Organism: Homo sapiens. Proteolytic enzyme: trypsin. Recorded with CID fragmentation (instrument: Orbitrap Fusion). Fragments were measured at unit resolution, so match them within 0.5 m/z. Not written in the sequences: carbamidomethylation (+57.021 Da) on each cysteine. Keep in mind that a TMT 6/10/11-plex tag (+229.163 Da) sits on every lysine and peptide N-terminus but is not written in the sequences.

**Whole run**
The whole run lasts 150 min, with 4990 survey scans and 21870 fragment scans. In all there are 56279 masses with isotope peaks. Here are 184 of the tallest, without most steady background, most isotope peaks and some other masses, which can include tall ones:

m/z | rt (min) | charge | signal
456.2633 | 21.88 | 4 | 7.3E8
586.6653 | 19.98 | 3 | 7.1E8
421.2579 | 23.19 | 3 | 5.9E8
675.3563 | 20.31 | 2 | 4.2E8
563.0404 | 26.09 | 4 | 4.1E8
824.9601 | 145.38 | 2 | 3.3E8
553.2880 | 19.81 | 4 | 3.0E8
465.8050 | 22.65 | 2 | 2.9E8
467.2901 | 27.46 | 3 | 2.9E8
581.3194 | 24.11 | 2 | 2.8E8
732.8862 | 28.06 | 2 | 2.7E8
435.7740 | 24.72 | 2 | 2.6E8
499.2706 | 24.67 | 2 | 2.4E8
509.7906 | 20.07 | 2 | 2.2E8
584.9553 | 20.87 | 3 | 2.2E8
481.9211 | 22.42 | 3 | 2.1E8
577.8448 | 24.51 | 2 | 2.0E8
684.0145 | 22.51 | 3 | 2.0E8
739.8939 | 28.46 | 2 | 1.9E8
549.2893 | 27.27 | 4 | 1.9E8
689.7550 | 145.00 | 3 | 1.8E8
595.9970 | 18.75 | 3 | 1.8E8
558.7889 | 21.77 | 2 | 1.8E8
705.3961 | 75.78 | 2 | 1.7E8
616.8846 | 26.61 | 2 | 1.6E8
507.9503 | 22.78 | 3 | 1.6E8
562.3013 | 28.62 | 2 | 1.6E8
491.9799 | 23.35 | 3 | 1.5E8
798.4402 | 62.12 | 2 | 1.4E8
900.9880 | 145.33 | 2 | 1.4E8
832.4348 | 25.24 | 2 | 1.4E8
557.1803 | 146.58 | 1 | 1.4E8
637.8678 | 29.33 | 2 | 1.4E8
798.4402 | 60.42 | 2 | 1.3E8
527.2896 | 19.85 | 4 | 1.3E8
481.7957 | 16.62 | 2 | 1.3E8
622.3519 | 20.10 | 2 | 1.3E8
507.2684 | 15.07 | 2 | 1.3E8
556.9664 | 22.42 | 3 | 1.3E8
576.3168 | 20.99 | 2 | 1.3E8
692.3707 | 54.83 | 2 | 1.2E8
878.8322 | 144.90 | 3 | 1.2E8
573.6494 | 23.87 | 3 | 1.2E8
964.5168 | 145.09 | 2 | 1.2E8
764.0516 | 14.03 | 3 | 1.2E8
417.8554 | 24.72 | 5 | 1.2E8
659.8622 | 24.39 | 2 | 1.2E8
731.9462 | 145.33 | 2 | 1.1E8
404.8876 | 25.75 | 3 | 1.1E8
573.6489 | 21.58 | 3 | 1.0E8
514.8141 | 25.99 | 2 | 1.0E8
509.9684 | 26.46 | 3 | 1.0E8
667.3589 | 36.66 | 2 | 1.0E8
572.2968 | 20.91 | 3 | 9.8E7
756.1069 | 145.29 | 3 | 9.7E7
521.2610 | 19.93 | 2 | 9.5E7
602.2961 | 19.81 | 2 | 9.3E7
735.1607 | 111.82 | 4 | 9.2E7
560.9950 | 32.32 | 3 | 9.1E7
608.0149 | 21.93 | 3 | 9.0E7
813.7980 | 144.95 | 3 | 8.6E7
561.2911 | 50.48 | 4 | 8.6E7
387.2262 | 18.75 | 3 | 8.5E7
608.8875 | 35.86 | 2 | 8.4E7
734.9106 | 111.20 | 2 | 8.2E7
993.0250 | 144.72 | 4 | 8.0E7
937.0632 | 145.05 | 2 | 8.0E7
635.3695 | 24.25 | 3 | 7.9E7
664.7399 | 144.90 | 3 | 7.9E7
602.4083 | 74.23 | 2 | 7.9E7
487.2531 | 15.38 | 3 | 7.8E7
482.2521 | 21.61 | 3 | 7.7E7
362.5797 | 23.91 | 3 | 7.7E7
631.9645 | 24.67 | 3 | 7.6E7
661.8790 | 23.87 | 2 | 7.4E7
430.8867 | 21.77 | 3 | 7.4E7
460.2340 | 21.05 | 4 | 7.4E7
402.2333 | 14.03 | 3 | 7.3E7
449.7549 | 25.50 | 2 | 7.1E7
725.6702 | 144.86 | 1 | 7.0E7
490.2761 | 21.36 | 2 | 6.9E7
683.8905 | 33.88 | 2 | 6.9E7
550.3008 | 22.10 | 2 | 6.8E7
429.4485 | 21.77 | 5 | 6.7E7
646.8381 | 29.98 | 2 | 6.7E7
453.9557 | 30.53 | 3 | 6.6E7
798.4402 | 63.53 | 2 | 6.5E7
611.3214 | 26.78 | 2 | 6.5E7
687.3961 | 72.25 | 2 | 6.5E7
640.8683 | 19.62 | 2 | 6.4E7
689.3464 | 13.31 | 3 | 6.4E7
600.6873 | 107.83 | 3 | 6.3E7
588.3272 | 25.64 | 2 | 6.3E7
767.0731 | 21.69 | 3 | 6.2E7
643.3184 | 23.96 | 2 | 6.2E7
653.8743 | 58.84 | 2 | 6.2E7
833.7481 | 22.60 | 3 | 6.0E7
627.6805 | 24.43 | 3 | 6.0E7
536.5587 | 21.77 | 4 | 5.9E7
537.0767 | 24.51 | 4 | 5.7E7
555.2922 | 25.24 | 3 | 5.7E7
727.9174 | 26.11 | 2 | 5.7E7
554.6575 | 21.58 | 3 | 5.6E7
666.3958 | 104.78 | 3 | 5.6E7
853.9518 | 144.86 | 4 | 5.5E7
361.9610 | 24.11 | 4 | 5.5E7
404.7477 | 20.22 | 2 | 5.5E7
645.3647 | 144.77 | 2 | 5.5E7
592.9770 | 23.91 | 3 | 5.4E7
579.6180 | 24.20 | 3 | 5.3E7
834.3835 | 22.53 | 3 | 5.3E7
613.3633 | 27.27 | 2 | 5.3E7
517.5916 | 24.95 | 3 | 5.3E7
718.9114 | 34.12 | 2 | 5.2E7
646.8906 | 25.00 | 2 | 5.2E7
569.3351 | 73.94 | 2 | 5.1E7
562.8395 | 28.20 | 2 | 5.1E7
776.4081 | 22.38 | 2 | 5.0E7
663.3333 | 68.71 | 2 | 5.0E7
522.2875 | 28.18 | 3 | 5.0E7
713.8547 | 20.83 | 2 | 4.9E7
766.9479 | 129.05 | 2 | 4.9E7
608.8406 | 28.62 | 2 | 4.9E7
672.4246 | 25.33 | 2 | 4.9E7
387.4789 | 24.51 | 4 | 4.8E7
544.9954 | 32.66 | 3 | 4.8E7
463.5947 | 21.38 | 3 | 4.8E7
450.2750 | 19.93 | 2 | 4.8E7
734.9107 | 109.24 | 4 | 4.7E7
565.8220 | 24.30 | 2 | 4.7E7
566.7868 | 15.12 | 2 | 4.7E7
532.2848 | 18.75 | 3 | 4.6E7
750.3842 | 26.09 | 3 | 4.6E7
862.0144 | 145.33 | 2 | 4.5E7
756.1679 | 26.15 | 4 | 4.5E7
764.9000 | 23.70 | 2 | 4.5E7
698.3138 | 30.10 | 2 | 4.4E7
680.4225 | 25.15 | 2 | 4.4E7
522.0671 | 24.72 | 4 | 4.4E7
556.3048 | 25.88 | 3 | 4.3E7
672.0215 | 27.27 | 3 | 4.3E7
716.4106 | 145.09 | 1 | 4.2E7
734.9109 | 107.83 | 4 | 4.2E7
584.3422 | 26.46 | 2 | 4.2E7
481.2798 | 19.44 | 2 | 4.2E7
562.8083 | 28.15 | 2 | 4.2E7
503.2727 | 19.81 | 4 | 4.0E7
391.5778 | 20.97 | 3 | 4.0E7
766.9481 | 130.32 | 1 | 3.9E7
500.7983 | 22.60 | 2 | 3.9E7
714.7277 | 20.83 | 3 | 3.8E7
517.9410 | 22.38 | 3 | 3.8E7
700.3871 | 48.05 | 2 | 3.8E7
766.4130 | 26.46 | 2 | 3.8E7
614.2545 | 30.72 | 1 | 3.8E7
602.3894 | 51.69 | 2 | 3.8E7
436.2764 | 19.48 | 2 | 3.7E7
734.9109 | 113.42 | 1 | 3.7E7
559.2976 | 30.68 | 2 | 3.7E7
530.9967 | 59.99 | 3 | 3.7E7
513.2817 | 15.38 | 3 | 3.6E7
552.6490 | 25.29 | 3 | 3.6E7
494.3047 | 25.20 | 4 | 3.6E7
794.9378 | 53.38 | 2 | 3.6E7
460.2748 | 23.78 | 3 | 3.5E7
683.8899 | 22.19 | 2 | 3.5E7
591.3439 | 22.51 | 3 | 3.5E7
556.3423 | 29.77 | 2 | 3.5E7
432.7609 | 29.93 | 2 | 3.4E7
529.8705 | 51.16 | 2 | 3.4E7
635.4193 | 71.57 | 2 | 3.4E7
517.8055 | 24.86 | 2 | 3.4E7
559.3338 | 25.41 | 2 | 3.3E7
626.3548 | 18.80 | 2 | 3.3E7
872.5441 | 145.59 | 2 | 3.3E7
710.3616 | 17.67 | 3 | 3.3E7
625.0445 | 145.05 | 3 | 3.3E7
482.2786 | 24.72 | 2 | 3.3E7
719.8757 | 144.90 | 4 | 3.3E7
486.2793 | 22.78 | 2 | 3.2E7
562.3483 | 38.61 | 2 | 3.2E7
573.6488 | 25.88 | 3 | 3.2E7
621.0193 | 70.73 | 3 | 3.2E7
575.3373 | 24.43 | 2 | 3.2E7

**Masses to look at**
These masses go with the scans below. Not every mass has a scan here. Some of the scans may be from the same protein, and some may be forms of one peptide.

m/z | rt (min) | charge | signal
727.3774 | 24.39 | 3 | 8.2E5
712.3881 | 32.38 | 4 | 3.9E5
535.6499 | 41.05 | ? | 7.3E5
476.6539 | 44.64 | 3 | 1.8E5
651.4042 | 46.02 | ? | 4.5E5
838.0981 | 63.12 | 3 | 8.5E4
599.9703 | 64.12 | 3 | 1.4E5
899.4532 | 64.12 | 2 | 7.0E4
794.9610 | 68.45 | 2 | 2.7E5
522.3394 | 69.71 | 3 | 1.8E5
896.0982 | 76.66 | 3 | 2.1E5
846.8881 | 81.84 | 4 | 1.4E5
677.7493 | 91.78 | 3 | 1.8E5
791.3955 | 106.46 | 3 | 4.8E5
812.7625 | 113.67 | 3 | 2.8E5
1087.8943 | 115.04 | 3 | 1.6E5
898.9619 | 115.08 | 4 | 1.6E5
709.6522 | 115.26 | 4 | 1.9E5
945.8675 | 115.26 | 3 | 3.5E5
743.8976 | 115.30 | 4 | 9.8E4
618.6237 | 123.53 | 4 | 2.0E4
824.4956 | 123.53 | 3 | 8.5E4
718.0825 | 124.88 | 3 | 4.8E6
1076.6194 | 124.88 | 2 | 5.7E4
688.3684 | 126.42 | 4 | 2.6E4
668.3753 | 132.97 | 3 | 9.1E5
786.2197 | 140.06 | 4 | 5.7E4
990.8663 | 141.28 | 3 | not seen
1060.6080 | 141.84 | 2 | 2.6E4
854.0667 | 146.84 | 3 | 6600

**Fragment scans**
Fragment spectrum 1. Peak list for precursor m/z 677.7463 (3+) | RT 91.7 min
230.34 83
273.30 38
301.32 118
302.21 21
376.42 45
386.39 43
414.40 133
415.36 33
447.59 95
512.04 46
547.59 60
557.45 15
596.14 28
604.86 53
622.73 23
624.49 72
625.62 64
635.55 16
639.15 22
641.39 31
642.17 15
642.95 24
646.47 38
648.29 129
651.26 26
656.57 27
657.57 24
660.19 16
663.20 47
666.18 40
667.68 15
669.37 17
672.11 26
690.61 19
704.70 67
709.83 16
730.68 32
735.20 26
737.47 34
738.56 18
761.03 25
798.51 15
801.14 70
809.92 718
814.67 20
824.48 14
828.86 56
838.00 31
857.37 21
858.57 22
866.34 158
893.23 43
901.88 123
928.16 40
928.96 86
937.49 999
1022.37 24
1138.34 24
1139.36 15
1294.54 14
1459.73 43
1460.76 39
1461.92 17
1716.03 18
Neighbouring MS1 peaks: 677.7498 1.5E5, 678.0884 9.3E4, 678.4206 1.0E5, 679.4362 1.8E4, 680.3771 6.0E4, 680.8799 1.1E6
Fragment assignments: y1 +K 376.42, y3^2 +CK 447.59, y4^2 +E 512.04, y5^2 +A 547.59, y7^2 +SN 648.29, y8^2 +L 704.70, y9^2 +L 761.03, y10^2 +P 809.92, y11^2 +L 866.34, b1 +A 301.32, b2 +L 414.40, b4 +PL 624.49, b5 +L 737.47, b11^2 828.86, a1 273.30, a2 386.39, b2 M+1 415.36, b5 M+1 738.56
Rank 1: ALPLLSNAECKK
Confidence: very high
Source protein: Chymotrypsinogen B2 (CTRB2, Q6GPI1) (or a close relative)

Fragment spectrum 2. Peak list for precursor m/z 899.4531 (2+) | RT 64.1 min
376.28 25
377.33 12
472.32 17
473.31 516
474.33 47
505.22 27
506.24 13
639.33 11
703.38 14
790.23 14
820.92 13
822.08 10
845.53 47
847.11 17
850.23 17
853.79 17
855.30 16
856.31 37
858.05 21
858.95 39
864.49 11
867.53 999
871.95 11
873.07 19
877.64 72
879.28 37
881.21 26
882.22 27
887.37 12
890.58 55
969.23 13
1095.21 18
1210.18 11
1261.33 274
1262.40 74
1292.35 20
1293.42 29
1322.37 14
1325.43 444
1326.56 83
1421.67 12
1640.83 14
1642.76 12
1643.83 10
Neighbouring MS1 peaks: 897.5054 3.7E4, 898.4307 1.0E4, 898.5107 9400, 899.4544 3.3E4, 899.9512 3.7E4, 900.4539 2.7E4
Fragment assignments: y1 +K 376.28, y2 +P 473.31, y5 +CMD 879.28, y6^2 +E 505.22, b9 1325.43, precursor-H2O^2 890.58, y2 M+1 474.33, b9 M+1 1326.56
Rank 1: M(ox)VNLSECMDPK
Confidence: very high
Source protein: Ubiquitin-like modifier-activating enzyme ATG7 (ATG7, O95352)

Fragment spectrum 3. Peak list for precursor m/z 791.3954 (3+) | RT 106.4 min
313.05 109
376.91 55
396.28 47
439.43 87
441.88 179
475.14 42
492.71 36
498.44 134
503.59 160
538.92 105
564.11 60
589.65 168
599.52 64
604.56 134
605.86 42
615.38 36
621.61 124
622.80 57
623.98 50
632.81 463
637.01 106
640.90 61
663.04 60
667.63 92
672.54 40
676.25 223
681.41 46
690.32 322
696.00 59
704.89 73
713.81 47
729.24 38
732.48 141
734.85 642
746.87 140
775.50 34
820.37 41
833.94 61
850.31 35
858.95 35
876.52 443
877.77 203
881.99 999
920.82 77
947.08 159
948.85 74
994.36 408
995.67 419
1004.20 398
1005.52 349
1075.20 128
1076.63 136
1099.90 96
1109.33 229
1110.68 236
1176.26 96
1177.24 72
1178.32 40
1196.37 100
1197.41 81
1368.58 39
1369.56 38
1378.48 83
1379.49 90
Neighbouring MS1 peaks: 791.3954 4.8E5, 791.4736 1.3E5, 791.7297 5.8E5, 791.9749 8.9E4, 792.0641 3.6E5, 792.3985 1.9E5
Fragment assignments: y4 604.56, y6 +GA 732.48, y8 +SG 876.52, y14 1378.48, b3 +YVE 621.61, b19^2 1099.90, b10-H2O^2 676.25, b3 M+1 622.80
Rank 1: YVELFLN(deam)STAGASGGAYEHR
Confidence: high
Source protein: Heterogeneous nuclear ribonucleoprotein H (HNRNPH1, P31943)

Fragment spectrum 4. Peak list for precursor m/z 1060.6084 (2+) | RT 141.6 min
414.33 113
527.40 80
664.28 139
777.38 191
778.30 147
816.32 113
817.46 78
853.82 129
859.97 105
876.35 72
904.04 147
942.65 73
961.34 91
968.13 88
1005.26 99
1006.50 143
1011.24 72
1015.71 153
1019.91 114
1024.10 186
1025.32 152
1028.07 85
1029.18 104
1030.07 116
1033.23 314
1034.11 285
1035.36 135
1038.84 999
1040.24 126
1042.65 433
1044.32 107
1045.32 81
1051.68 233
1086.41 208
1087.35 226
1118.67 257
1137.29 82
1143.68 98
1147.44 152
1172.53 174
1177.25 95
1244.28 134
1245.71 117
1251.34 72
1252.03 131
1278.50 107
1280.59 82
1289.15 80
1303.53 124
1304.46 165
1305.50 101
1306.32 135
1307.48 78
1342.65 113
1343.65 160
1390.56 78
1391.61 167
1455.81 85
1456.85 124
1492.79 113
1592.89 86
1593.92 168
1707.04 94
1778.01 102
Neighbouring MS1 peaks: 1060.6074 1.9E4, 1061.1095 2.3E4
Fragment assignments: y3 +QCK 664.28, y4 +I 777.38, y5 +V 876.35, y7 +PL 1086.41, y9 +GC 1303.53, y10 +S 1390.56, y12 +TT 1592.89, b2 +LA 414.33, b3 +L 527.40, b6 +TTS 816.32, b8 +GC 1033.23, b11 +PLV 1342.65, b12 +I 1455.81
Rank 1: LALTTSGCPLVIQCK selected as M+1
Confidence: very high
Source protein: Phosphatidylinositol-3,5-bisphosphate 3-phosphatase MTMR6 (MTMR6, Q9Y217)

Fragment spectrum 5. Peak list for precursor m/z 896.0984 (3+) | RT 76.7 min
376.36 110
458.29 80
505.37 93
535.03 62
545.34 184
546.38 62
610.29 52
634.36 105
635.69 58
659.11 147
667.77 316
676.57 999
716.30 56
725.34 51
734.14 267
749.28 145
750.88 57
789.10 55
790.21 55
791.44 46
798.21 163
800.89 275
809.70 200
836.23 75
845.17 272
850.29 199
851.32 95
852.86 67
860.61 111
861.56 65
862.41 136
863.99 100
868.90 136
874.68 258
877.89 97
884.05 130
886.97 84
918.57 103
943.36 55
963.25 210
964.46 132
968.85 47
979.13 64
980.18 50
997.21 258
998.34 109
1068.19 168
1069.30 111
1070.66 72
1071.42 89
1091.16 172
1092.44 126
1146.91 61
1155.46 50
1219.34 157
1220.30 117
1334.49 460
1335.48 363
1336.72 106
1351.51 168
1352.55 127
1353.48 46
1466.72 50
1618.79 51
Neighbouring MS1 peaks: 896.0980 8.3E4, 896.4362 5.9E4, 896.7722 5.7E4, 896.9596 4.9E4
Fragment assignments: none made
Rank 1: none found

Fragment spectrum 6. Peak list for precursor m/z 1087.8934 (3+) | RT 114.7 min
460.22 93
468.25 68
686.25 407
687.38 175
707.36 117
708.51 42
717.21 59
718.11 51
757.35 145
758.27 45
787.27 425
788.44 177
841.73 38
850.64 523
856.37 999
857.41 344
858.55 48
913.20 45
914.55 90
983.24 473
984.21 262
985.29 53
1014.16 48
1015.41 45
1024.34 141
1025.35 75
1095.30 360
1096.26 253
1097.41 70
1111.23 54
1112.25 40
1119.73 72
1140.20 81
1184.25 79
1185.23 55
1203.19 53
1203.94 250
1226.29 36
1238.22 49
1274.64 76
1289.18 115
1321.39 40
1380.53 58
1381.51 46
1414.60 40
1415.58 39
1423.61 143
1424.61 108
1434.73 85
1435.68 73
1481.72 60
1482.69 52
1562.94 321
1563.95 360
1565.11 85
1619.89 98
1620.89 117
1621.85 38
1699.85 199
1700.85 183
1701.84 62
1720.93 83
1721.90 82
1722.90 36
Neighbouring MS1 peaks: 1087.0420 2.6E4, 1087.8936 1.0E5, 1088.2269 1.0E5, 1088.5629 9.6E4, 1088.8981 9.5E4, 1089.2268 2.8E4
Fragment assignments: y4 460.22, y6 +PE 686.25, y7 +T 787.27, y9 +PV 983.24, y13 1414.60, y16 +PST 1699.85, y16^2 850.64, y17^2 +Q 914.55, y21^2 1119.73, y23^2 +PA 1203.94, b5 757.35, b6 +V 856.37, b8 +PA 1024.34, b9 +A 1095.30, b12 +PEL 1434.73, b13 +Q 1562.94, b20^2 1140.20, b22^2 +PV 1238.22, y6 M+1 687.38, y7 M+1 788.44, b6 M+1 857.41, y9 M+1 984.21, b8 M+1 1025.35, b9 M+1 1096.26, y13 M+1 1415.58, b12 M+1 1435.68, b13 M+1 1563.95, y16 M+1 1700.85
Rank 1: TPETVVPAAPELQPSTSTDQPVTPEPTSR
Confidence: very high
Source protein: Mediator of DNA damage checkpoint protein 1 (MDC1, Q14676)

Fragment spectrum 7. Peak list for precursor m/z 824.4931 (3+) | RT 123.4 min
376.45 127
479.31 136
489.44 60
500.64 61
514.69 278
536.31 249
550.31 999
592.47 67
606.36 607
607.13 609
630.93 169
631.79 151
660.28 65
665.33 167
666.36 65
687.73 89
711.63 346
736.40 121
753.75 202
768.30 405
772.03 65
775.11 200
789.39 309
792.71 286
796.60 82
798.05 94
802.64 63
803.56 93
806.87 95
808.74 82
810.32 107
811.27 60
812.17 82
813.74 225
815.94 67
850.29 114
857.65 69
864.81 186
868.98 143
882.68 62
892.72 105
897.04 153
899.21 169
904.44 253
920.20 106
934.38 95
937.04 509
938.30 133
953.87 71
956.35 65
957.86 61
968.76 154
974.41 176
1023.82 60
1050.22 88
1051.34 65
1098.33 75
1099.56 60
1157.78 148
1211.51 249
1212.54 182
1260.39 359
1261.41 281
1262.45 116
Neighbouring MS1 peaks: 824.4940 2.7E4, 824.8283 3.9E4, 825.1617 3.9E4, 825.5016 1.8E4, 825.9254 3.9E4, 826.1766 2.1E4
Fragment assignments: y2 +CK 536.31, y3 +E 665.33, y4 +A 736.40, y5 +N 850.29, y6 +S 937.04, y7 +L 1050.22, y9 +PL 1260.39, y9^2 630.93, y10^2 +L 687.73, b4 956.35, b6 +AA 1098.33, b6^2 550.31, b7 +L 1211.51, b7^2 606.36, b9^2 +PL 711.63, b10^2 +L 768.30, b14^2 968.76, y6-NH3 920.20, b3-H2O 810.32, b4-H2O 938.30, y3 M+1 666.36, y7 M+1 1051.34, b7 M+1 1212.54, y9 M+1 1261.41
Rank 1: KLQQAALPLLSNAECK
Confidence: very high
Source protein: Chymotrypsinogen B2 (CTRB2, Q6GPI1) (or a close relative)

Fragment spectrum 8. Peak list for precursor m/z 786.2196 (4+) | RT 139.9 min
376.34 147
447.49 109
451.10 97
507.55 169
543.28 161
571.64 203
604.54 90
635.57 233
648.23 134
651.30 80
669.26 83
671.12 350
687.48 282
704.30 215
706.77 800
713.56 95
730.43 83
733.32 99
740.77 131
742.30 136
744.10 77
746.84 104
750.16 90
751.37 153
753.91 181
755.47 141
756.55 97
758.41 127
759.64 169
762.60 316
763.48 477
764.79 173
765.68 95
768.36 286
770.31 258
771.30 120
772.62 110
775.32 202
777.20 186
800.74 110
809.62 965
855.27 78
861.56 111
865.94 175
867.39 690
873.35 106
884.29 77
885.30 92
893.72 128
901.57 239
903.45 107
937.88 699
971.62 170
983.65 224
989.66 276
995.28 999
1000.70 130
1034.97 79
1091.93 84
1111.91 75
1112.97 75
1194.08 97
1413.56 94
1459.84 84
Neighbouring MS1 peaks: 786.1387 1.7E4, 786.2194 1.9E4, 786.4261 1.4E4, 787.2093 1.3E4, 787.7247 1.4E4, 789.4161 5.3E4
Relative to scan 1, this peptide measures about 1110.63 Da heavier. Recurring here: that scan's y1, y3^2, y10^2 and y11^2.
Fragment assignments: y1 +K 376.34, y2 +K 733.32, y3 +C 893.72, y3^2 447.49, y6^2 +NAE 604.54, y10^2 809.62, y11^2 +L 865.94, y12^2 +A 901.57, y17^3 867.39, y19^3 +PD 937.88, b3 +TPD 543.28, b4^2 +K 451.10, b5^2 +L 507.55, b6^2 +Q 571.64, b7^2 +Q 635.57, b8^2 +A 671.12, b9^2 +A 706.77, b10^2 +L 762.60, b10-H2O^2 753.91
Rank 1: TPDKLQQAALPLLSNAECKK
Confidence: very high
Source protein: Chymotrypsinogen B2 (CTRB2, Q6GPI1) (or a close relative)

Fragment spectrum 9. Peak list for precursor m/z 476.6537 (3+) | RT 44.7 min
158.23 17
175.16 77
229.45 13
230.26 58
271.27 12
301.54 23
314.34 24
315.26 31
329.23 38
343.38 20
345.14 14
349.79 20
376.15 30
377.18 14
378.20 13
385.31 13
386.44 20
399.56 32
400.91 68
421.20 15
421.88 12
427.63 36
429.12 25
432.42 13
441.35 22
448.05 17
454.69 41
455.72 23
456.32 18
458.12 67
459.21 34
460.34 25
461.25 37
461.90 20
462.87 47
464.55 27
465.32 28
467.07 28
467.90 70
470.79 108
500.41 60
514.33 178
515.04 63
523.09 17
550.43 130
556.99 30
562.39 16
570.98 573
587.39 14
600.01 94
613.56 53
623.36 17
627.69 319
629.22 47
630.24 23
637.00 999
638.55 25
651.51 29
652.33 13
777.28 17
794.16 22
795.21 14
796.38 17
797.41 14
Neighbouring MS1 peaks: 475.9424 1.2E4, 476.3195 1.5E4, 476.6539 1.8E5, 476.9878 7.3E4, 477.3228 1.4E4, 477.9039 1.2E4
Fragment assignments: y1 +R 175.16, y8^2 550.43, b1 +V 329.23, b7^2 570.98, b8^2 +I 627.69, y4 or b6^2 514.33, precursor-H2O^3 470.79
Rank 1: VNKGGILIR
Confidence: very high
Source protein: Galactocerebrosidase (GALC, P54803)

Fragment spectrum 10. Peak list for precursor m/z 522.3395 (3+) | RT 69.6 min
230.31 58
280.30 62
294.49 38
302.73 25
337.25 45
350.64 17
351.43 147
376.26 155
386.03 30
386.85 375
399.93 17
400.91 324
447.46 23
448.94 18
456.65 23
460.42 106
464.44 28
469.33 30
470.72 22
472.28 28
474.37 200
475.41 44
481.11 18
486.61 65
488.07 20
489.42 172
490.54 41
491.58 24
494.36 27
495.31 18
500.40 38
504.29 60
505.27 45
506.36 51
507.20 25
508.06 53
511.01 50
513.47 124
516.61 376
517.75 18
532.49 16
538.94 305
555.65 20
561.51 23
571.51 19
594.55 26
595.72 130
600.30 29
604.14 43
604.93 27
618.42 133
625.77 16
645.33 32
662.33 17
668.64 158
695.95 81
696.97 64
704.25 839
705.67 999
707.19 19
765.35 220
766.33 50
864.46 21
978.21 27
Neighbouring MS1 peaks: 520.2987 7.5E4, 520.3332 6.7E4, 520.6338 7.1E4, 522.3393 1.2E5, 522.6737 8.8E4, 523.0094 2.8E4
Fragment assignments: y1 +K 376.26, y2 +L 489.42, y3 +E 618.42, y4 +F 765.35, y5 +V 864.46, b2^2 +KN 351.43, b3^2 +V 400.91, b4^2 +F 474.37, b5^2 +E 538.94, b6^2 +L 595.72, y3-H2O 600.30, precursor-H2O^3 516.61, y2 M+1 490.54, y4 M+1 766.33
Rank 1: KNVFELK
Confidence: very high
Source protein: Rho GTPase-activating protein 12 (ARHGAP12, Q8IWW6)

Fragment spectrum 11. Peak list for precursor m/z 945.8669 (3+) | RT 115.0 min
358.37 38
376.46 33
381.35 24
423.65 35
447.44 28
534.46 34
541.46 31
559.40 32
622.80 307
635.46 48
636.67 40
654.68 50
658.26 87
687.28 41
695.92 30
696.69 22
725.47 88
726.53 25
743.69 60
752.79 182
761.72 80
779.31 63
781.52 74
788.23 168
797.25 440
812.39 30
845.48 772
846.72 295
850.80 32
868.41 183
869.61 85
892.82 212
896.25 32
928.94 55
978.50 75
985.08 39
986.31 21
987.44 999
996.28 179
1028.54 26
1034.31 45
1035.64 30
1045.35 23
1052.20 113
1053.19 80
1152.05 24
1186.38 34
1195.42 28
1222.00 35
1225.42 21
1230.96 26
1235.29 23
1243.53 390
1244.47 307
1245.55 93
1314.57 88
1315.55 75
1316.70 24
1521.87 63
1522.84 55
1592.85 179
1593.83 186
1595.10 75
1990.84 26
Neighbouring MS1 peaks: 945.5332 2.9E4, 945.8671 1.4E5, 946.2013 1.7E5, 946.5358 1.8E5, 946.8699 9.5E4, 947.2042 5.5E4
Fragment assignments: y4 635.46, y8 1045.35, y10 +PT 1243.53, y10^2 622.80, y11 +A 1314.57, y11^2 658.26, y16^2 892.82, b8 868.41, b10 +PS 1052.20, b15 1521.87, b16 +A 1592.85, b16^2 797.25, b20 1990.84, b20^2 996.28, b14-H2O^2 695.92, b20-H2O^2 987.44, b15-H2O^2 or b15-NH3^2 752.79, b16-H2O^2 or b16-NH3^2 788.23, y6 or b17^2 845.48, b8 M+1 869.61, b10 M+1 1053.19, y10 M+1 1244.47, y11 M+1 1315.55, b15 M+1 1522.84, b16 M+1 1593.83
Rank 1: GAPPAGTSPSPGTTLAPTTVPITSAK
Confidence: high
Source protein: Beta-crystallin B1 (CRYBB1, P53674)

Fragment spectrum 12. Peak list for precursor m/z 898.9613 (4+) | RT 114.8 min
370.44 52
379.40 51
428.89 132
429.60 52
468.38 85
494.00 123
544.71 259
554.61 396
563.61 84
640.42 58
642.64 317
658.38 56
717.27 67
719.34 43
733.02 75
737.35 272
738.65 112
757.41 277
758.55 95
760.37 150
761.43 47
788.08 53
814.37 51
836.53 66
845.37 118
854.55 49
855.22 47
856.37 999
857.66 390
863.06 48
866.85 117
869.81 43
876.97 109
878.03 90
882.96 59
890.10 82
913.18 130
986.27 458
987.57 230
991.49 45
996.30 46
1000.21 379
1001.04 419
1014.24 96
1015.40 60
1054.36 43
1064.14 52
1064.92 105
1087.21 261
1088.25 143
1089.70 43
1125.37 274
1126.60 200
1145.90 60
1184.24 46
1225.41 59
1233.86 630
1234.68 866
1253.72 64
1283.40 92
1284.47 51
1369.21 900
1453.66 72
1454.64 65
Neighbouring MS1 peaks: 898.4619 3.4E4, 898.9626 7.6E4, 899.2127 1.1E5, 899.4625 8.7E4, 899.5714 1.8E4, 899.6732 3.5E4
Fragment assignments: y7 760.37, y9 +PE 986.27, y9^2 494.00, y10 +T 1087.21, y12 +PV 1283.40, y12^2 642.64, y15^2 +TDQ 814.37, y16^2 +S 857.66, y19^2 +PST 1000.21, y20^2 +Q 1064.92, y23^2 +PEL 1233.86, b4 658.38, b5 +V 757.41, b6 +V 856.37, b6^2 428.89, b8 +PT 1054.36, b9 +A 1125.37, b14^2 845.37, y19-H2O^2 991.49, b20-H2O^2 1145.90, b5 M+1 758.55, y7 M+1 761.43, y10 M+1 1088.25, y12 M+1 1284.47
Rank 1: TPETVVPTAPELQPSTSTDQPVTPEPTSQATR selected as M+1
Confidence: moderate
Source protein: Mediator of DNA damage checkpoint protein 1 (MDC1, Q14676), if the peptide is right

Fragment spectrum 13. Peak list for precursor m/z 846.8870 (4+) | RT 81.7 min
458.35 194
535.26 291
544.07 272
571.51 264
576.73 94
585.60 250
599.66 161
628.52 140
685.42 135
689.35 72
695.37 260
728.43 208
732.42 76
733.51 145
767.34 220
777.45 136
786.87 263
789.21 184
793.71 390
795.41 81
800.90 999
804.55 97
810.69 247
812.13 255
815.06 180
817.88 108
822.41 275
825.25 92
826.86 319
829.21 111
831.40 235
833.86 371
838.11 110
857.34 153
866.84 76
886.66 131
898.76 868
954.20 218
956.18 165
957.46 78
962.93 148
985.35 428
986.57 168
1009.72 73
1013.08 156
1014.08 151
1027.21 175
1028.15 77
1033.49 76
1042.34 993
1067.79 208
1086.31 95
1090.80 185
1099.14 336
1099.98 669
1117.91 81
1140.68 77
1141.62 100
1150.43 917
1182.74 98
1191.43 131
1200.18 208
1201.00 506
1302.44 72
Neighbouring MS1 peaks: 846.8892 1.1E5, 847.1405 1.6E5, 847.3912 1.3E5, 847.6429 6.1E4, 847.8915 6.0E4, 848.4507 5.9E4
Fragment assignments: y5 728.43, y14^2 898.76, y15^2 +E 962.93, y17^2 +GT 1042.34, y17^3 695.37, y19^2 +TD 1150.43, y19^3 767.34, y20^2 +T 1201.00, y20^3 800.90, b2 +VE 458.35, b3 +I 571.51, b4 +G 628.52, b5 +G 685.42, b17^2 956.18, b21^3 810.69, b23^3 +LD 886.66, y8-H2O 1009.72, y14^3 or y4 599.66
Rank 1: VEIGGDGQTTDGTEPSHM(ox)HYALDENYFR
Confidence: very high
Source protein: Galactocerebrosidase (GALC, P54803)

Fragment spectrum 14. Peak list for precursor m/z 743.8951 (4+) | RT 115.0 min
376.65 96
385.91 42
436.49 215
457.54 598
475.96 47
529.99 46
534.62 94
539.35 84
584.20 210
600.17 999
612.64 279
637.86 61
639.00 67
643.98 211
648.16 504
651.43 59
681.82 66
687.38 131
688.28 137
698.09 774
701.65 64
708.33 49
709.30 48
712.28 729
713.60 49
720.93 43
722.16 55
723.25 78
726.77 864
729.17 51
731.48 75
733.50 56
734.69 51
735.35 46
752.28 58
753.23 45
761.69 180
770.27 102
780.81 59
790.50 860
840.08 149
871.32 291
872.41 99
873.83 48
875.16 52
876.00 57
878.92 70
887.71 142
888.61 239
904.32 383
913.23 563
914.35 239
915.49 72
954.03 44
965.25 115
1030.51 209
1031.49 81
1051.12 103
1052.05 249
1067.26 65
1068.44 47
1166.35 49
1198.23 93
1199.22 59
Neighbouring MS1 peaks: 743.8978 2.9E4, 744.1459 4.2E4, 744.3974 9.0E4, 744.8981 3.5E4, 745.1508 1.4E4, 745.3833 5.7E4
Fragment assignments: y8 913.23, y8^2 457.54, y11^2 +PGM 600.17, y14^2 +GPV 726.77, y15^2 +Q 790.50, y16^2 +V 840.08, y18^2 +GA 904.32, y24^2 1166.35, b7 770.27, b8 +T 871.32, b8^2 436.49, b12^2 612.64, b13^2 +A 648.16, b15^2 +VQ 761.69, b20^2 965.25, b21^2 +M 1030.51, b8 M+1 872.41, y8 M+1 914.35
Rank 1: AVQGGGATPVVGAVQGPVPGMPPM(ox)TQAPR
Confidence: high
Source protein: U1 small nuclear ribonucleoprotein A (SNRPA, P09012)

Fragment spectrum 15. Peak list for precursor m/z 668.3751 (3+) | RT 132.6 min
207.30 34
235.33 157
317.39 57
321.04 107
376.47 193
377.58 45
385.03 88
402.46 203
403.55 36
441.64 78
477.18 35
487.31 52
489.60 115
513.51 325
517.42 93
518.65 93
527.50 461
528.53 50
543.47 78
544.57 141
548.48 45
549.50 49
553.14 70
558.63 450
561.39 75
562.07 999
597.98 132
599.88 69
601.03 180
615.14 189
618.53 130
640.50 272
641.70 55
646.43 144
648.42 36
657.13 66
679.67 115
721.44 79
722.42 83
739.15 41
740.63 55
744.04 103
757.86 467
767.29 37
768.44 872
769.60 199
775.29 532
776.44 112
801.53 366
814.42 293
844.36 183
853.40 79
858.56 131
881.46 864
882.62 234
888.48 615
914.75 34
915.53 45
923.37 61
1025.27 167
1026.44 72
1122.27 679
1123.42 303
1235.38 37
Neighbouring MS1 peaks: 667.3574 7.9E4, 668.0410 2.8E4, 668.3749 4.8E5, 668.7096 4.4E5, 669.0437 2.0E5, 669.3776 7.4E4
Fragment assignments: y3 +NLR 402.46, y4 +D 517.42, y5 +E 646.43, y6 +E 775.29, y7 +I 888.48, y8 +H 1025.27, y8^2 513.51, y9 +P 1122.27, y9^2 562.07, y10^2 +L 618.53, y12^2 +LQ 739.15, y14^2 +PL 844.36, b1 +S 317.39, b3 +PL 527.50, b4 +L 640.50, b5 +Q 768.44, b6 +L 881.46, b8^2 +PH 558.63, b9^2 +I 615.14, b10^2 +E 679.67, b11^2 +E 744.04, b12^2 +D 801.53, b13^2 +N 858.56, b8-H2O^2 549.50, b5^2 or y3-NH3 385.03, y3 M+1 403.55, b3 M+1 528.53, b5 M+1 769.60, y6 M+1 776.44, b6 M+1 882.62, y8 M+1 1026.44, y9 M+1 1123.42
Rank 1: SPLLQLPHIEEDNLR
Confidence: very high
Source protein: Translocation protein SEC63 homolog (SEC63, Q9UGP8)

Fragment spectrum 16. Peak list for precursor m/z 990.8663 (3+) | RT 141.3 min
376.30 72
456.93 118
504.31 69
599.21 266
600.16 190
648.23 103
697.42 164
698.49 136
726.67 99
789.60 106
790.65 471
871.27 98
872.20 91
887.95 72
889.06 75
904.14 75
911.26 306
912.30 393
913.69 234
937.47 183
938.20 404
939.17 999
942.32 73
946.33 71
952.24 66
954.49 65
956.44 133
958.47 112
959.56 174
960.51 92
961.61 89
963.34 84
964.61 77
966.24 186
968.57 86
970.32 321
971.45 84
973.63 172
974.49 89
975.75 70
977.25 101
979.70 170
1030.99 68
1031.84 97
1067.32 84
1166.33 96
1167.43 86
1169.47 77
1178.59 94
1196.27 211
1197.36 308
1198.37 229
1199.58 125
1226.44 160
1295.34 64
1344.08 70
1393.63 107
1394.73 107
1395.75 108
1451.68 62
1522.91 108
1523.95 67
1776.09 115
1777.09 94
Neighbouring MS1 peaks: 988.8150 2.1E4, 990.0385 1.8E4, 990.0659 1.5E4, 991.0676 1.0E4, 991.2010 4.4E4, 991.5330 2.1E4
Fragment assignments: y8 911.26, y15^2 789.60, b8 871.27, b9 +P 968.57, b14 1393.63, b14^2 697.42, b18^2 887.95, b21^2 +PGM 1030.99, y11-H2O 1178.59, b14 M+1 1394.73
Rank 1: AVQGGGATPVVGAVQGPVPGMPPMTQAPR(me)
Confidence: very low
Source protein: U1 small nuclear ribonucleoprotein A (SNRPA, P09012), if the peptide is right

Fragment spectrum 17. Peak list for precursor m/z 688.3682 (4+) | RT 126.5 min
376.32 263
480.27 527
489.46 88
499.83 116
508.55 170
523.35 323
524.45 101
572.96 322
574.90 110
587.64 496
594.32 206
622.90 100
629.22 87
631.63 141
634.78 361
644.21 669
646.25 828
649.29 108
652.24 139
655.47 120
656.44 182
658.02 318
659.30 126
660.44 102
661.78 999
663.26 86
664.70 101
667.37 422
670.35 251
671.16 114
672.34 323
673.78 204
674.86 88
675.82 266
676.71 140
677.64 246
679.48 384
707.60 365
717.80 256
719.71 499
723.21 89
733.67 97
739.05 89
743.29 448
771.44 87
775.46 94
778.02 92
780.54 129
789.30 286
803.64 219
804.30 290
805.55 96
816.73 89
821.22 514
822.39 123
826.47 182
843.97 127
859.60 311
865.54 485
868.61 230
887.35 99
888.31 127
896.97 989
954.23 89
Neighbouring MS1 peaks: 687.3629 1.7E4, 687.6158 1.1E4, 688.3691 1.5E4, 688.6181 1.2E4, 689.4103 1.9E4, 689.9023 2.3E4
Fragment assignments: y5 489.46, y12^2 775.46, y14^2 +EG 868.61, y16^3 +HG 644.21, b2 +YS 480.27, b7^2 508.55, b8^2 +E 572.96, b12^2 789.30, b20^3 or y14-H2O^2 859.60
Rank 1: YSLLDHGEGNFDVDKLSGAVR
Confidence: very high
Source protein: Protocadherin Fat 1 (FAT1, Q14517)

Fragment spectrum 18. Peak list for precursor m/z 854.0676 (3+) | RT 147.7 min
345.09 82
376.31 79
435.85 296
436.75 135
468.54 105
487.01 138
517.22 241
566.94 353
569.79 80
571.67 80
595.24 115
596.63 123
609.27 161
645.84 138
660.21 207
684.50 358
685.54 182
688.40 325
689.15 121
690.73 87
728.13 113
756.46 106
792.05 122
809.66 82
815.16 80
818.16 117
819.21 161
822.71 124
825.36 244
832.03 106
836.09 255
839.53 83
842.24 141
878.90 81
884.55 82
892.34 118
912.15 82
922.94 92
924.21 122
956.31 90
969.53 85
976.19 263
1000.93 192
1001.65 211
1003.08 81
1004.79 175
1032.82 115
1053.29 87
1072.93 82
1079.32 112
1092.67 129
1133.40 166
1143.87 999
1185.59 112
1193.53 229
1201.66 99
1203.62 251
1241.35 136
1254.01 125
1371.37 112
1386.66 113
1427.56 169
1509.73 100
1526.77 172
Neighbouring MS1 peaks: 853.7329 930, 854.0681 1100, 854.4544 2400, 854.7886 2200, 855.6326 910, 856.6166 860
Fragment assignments: none made
Rank 1: not identified

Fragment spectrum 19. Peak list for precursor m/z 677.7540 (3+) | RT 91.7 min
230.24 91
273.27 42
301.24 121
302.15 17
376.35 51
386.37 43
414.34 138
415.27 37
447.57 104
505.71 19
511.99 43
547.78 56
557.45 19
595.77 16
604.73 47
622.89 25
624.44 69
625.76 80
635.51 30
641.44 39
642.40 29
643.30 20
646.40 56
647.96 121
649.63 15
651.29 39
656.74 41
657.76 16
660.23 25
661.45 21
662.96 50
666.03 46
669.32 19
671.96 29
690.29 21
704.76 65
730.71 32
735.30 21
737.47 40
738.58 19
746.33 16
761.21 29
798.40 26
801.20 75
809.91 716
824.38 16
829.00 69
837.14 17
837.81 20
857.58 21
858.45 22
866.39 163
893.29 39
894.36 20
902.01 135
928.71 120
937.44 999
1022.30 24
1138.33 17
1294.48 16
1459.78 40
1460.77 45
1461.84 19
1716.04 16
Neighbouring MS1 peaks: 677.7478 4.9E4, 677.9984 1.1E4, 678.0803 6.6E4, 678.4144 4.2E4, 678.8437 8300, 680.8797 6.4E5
Same precursor as scan 1 and at about the same time. The peaks in common include scan 1's y1, y3^2, y4^2, y7^2, y8^2, y9^2, y10^2 and y11^2.
Fragment assignments: y1 +K 376.35, y3^2 +CK 447.57, y4^2 +E 511.99, y6^2 +NA 604.73, y7^2 +S 647.96, y8^2 +L 704.76, y9^2 +L 761.21, y10^2 +P 809.91, y11^2 +L 866.39, b1 +A 301.24, b2 +L 414.34, b4 +PL 624.44, b5 +L 737.47, a1 273.27, a2 386.37, precursor-H2O^3 671.96, b2 M+1 415.27, b5 M+1 738.58
Rank 1: ALPLLSNAECKK
Confidence: high
Source protein: Chymotrypsinogen B2 (CTRB2, Q6GPI1) (or a close relative)

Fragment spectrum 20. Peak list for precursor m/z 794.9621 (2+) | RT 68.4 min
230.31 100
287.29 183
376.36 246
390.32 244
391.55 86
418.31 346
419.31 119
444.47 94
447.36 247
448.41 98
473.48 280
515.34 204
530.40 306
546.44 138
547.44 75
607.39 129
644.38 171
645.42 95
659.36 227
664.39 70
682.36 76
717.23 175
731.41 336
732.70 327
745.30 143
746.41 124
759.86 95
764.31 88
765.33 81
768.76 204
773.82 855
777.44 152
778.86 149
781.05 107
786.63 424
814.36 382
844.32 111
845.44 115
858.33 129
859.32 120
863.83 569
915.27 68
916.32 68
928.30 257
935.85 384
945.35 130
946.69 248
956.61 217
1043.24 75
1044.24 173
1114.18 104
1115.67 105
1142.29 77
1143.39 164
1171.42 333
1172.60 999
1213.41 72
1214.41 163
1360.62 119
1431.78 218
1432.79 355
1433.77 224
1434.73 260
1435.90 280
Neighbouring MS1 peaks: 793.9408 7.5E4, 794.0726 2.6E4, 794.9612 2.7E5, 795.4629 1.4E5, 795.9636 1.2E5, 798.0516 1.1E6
Fragment assignments: y1 +K 376.36, y2 +A 447.36, y3 +V 546.44, y5 +GQ 731.41, y7^2 +TL 473.48, b1 +G 287.29, b2 +M 418.31, b3 +P 515.34, b4 +E 644.38, b5 +T 745.30, a2 390.32, b2 M+1 419.31, y2 M+1 448.41, b4 M+1 645.42
Rank 1: GMPETLGQVAK
Confidence: very high
Source protein: TELO2-interacting protein 2 (TTI2, Q6NXR4)

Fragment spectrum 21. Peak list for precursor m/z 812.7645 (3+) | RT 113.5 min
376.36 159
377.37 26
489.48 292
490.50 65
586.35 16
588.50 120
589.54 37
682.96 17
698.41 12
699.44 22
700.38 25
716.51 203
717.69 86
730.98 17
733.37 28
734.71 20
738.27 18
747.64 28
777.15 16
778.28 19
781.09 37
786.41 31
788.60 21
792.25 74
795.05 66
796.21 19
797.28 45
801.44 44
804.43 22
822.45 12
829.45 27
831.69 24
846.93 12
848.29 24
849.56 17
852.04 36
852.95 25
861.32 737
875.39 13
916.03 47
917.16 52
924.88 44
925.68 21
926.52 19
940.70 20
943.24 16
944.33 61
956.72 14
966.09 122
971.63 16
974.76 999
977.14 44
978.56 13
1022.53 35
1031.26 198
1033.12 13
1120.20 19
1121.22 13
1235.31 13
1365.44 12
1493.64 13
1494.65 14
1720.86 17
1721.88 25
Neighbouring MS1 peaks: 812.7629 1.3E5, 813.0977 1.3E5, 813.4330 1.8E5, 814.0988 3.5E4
Fragment assignments: y1 +K 376.36, y2 +L 489.48, y3 +V 588.50, y4 +Q 716.51, y12^2 795.05, b4 586.35, b5 +F 733.37, b12^2 747.64, b13^2 +N 804.43, b14 +I 1720.86, b14^2 861.32, b15^2 +Q 924.88, b16^2 +V 974.76, b17^2 +L 1031.26, y4-NH3 699.44, y14-H2O^2 917.16, b14-H2O^2 852.04, b15-H2O^2 916.03, y1 M+1 377.37, y2 M+1 490.50, y3 M+1 589.54, y4 M+1 717.69
Rank 1: VAGEFDQGSDEENIQVLK
Confidence: very high
Source protein: Chymotrypsinogen B2 (CTRB2, Q6GPI1) (or a close relative)

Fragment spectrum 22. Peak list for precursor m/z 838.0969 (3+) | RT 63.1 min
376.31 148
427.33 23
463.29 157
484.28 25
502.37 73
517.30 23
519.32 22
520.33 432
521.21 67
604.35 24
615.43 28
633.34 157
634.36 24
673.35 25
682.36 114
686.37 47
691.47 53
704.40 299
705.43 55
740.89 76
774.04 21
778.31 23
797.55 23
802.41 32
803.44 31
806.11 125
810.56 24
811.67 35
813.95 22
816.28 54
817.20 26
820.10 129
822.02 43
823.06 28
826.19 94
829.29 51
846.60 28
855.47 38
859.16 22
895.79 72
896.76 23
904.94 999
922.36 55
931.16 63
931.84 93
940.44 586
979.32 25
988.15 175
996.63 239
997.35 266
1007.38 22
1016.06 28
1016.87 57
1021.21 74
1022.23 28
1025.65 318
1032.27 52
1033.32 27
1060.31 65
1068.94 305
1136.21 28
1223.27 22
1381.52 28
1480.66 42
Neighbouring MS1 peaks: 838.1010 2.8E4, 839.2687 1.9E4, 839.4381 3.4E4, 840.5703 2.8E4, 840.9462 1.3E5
Fragment assignments: y1 +K 376.31, y2 +S 463.29, y3 +G 520.33, y4 +L 633.34, y5 +A 704.40, b3 +EGT 517.30, b4 +S 604.35, b6 +SS 778.31, b8 +GS 922.36, b13 1381.52, b14 +V 1480.66, b14^2 740.89, b16^2 +DN 855.47, b17^2 +V 904.94, b18^2 +A 940.44, b19^2 +L 997.35, b20^2 +G 1025.65, b21^2 +S 1068.94, y4-H2O 615.43, y5-H2O 686.37, b5-H2O 673.35, b13-H2O^2 682.36, b19-H2O^2 988.15, b18-H2O^2 or b18-NH3^2 931.84, y3 M+1 521.21, y4 M+1 634.36, y5 M+1 705.43
Rank 1: EGTSSSGSVDSSAVDNVALGSK
Confidence: very high
Source protein: Zinc finger BED domain-containing protein 6 (ZBED6, P86452)

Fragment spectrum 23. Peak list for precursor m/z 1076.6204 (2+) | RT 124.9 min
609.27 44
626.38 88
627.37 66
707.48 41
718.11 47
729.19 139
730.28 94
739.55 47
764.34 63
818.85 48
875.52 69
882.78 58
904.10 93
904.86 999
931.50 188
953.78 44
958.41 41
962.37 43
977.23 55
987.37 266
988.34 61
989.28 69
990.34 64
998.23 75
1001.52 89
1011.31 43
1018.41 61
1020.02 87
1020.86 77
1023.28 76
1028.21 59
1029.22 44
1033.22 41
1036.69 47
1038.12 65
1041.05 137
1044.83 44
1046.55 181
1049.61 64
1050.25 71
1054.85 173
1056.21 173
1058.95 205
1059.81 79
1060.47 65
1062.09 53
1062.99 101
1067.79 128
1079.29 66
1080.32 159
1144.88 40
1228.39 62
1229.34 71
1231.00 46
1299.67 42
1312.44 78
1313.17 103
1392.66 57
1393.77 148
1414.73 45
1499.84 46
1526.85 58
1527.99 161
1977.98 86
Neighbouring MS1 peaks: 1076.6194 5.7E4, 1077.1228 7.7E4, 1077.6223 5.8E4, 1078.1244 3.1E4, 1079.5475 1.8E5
Fragment assignments: y5 626.38, y6 +I 739.55, y16^2 904.86, b7 958.41, b12 1526.85, b16 1977.98, y5-NH3 609.27, precursor-H2O^2 1067.79
Rank 1: DATSRPTDNILIPQLIR
Confidence: high
Source protein: Translocation protein SEC63 homolog (SEC63, Q9UGP8)

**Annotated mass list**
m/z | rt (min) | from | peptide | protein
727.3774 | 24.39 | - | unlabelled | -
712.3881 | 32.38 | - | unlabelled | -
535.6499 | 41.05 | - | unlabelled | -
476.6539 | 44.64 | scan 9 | VNKGGILIR | GALC
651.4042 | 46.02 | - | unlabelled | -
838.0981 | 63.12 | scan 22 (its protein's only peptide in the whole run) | EGTSSSGSVDSSAVDNVALGSK | ZBED6 (rests on one peptide)
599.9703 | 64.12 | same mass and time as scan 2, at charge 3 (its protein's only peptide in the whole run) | M(ox)VNLSECMDPK | ATG7 (rests on one peptide)
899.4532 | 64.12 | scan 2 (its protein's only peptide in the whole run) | M(ox)VNLSECMDPK | ATG7 (rests on one peptide)
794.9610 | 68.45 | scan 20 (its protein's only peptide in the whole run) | GMPETLGQVAK | TTI2 (rests on one peptide)
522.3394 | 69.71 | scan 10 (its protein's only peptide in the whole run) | KNVFELK | ARHGAP12 (rests on one peptide)
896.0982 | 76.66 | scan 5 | unlabelled | -
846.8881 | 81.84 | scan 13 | VEIGGDGQTTDGTEPSHM(ox)HYALDENYFR | GALC
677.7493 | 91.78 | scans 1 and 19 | ALPLLSNAECKK | CTRB2 (or a close relative)
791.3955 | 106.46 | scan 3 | YVELFLN(deam)STAGASGGAYEHR | HNRNPH1
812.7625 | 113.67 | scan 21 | VAGEFDQGSDEENIQVLK | CTRB2 (or a close relative)
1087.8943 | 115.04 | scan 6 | TPETVVPAAPELQPSTSTDQPVTPEPTSR | MDC1
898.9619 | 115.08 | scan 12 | TPETVVPTAPELQPSTSTDQPVTPEPTSQATR selected as M+1 (uncertain) | MDC1, if the peptide is right
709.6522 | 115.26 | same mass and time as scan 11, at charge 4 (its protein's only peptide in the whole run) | GAPPAGTSPSPGTTLAPTTVPITSAK | CRYBB1 (rests on one peptide)
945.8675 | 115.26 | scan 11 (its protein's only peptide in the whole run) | GAPPAGTSPSPGTTLAPTTVPITSAK | CRYBB1 (rests on one peptide)
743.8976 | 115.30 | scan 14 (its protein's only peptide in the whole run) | AVQGGGATPVVGAVQGPVPGMPPM(ox)TQAPR | SNRPA (rests on one peptide)
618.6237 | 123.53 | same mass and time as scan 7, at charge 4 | KLQQAALPLLSNAECK | CTRB2 (or a close relative)
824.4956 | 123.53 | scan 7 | KLQQAALPLLSNAECK | CTRB2 (or a close relative)
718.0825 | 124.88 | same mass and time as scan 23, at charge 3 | DATSRPTDNILIPQLIR | SEC63
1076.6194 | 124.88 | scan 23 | DATSRPTDNILIPQLIR | SEC63
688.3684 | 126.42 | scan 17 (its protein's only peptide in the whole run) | YSLLDHGEGNFDVDKLSGAVR | FAT1 (rests on one peptide)
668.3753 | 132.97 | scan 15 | SPLLQLPHIEEDNLR | SEC63
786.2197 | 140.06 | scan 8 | TPDKLQQAALPLLSNAECKK | CTRB2 (or a close relative)
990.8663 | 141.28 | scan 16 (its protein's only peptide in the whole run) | AVQGGGATPVVGAVQGPVPGMPPMTQAPR(me) (only a guess) | SNRPA, if the peptide is right (rests on one peptide)
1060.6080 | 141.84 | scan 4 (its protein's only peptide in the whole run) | LALTTSGCPLVIQCK selected as M+1 | MTMR6 (rests on one peptide)
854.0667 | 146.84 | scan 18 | unlabelled | -

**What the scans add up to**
- Scans 1, 7, 8, 19 and 21: 4 peptides of Chymotrypsinogen B2 (CTRB2, Q6GPI1). These scans cover residues 85-102 and 169-188 of its 263 residues. Each could also come from a close relative.
- Scans 9 and 13: 2 peptides of Galactocerebrosidase (GALC, P54803). These scans cover residues 100-127 and 582-590 of its 685 residues.
- Scans 15 and 23: 2 peptides of Translocation protein SEC63 homolog (SEC63, Q9UGP8). These scans cover residues 263-279 and 382-396 of its 760 residues.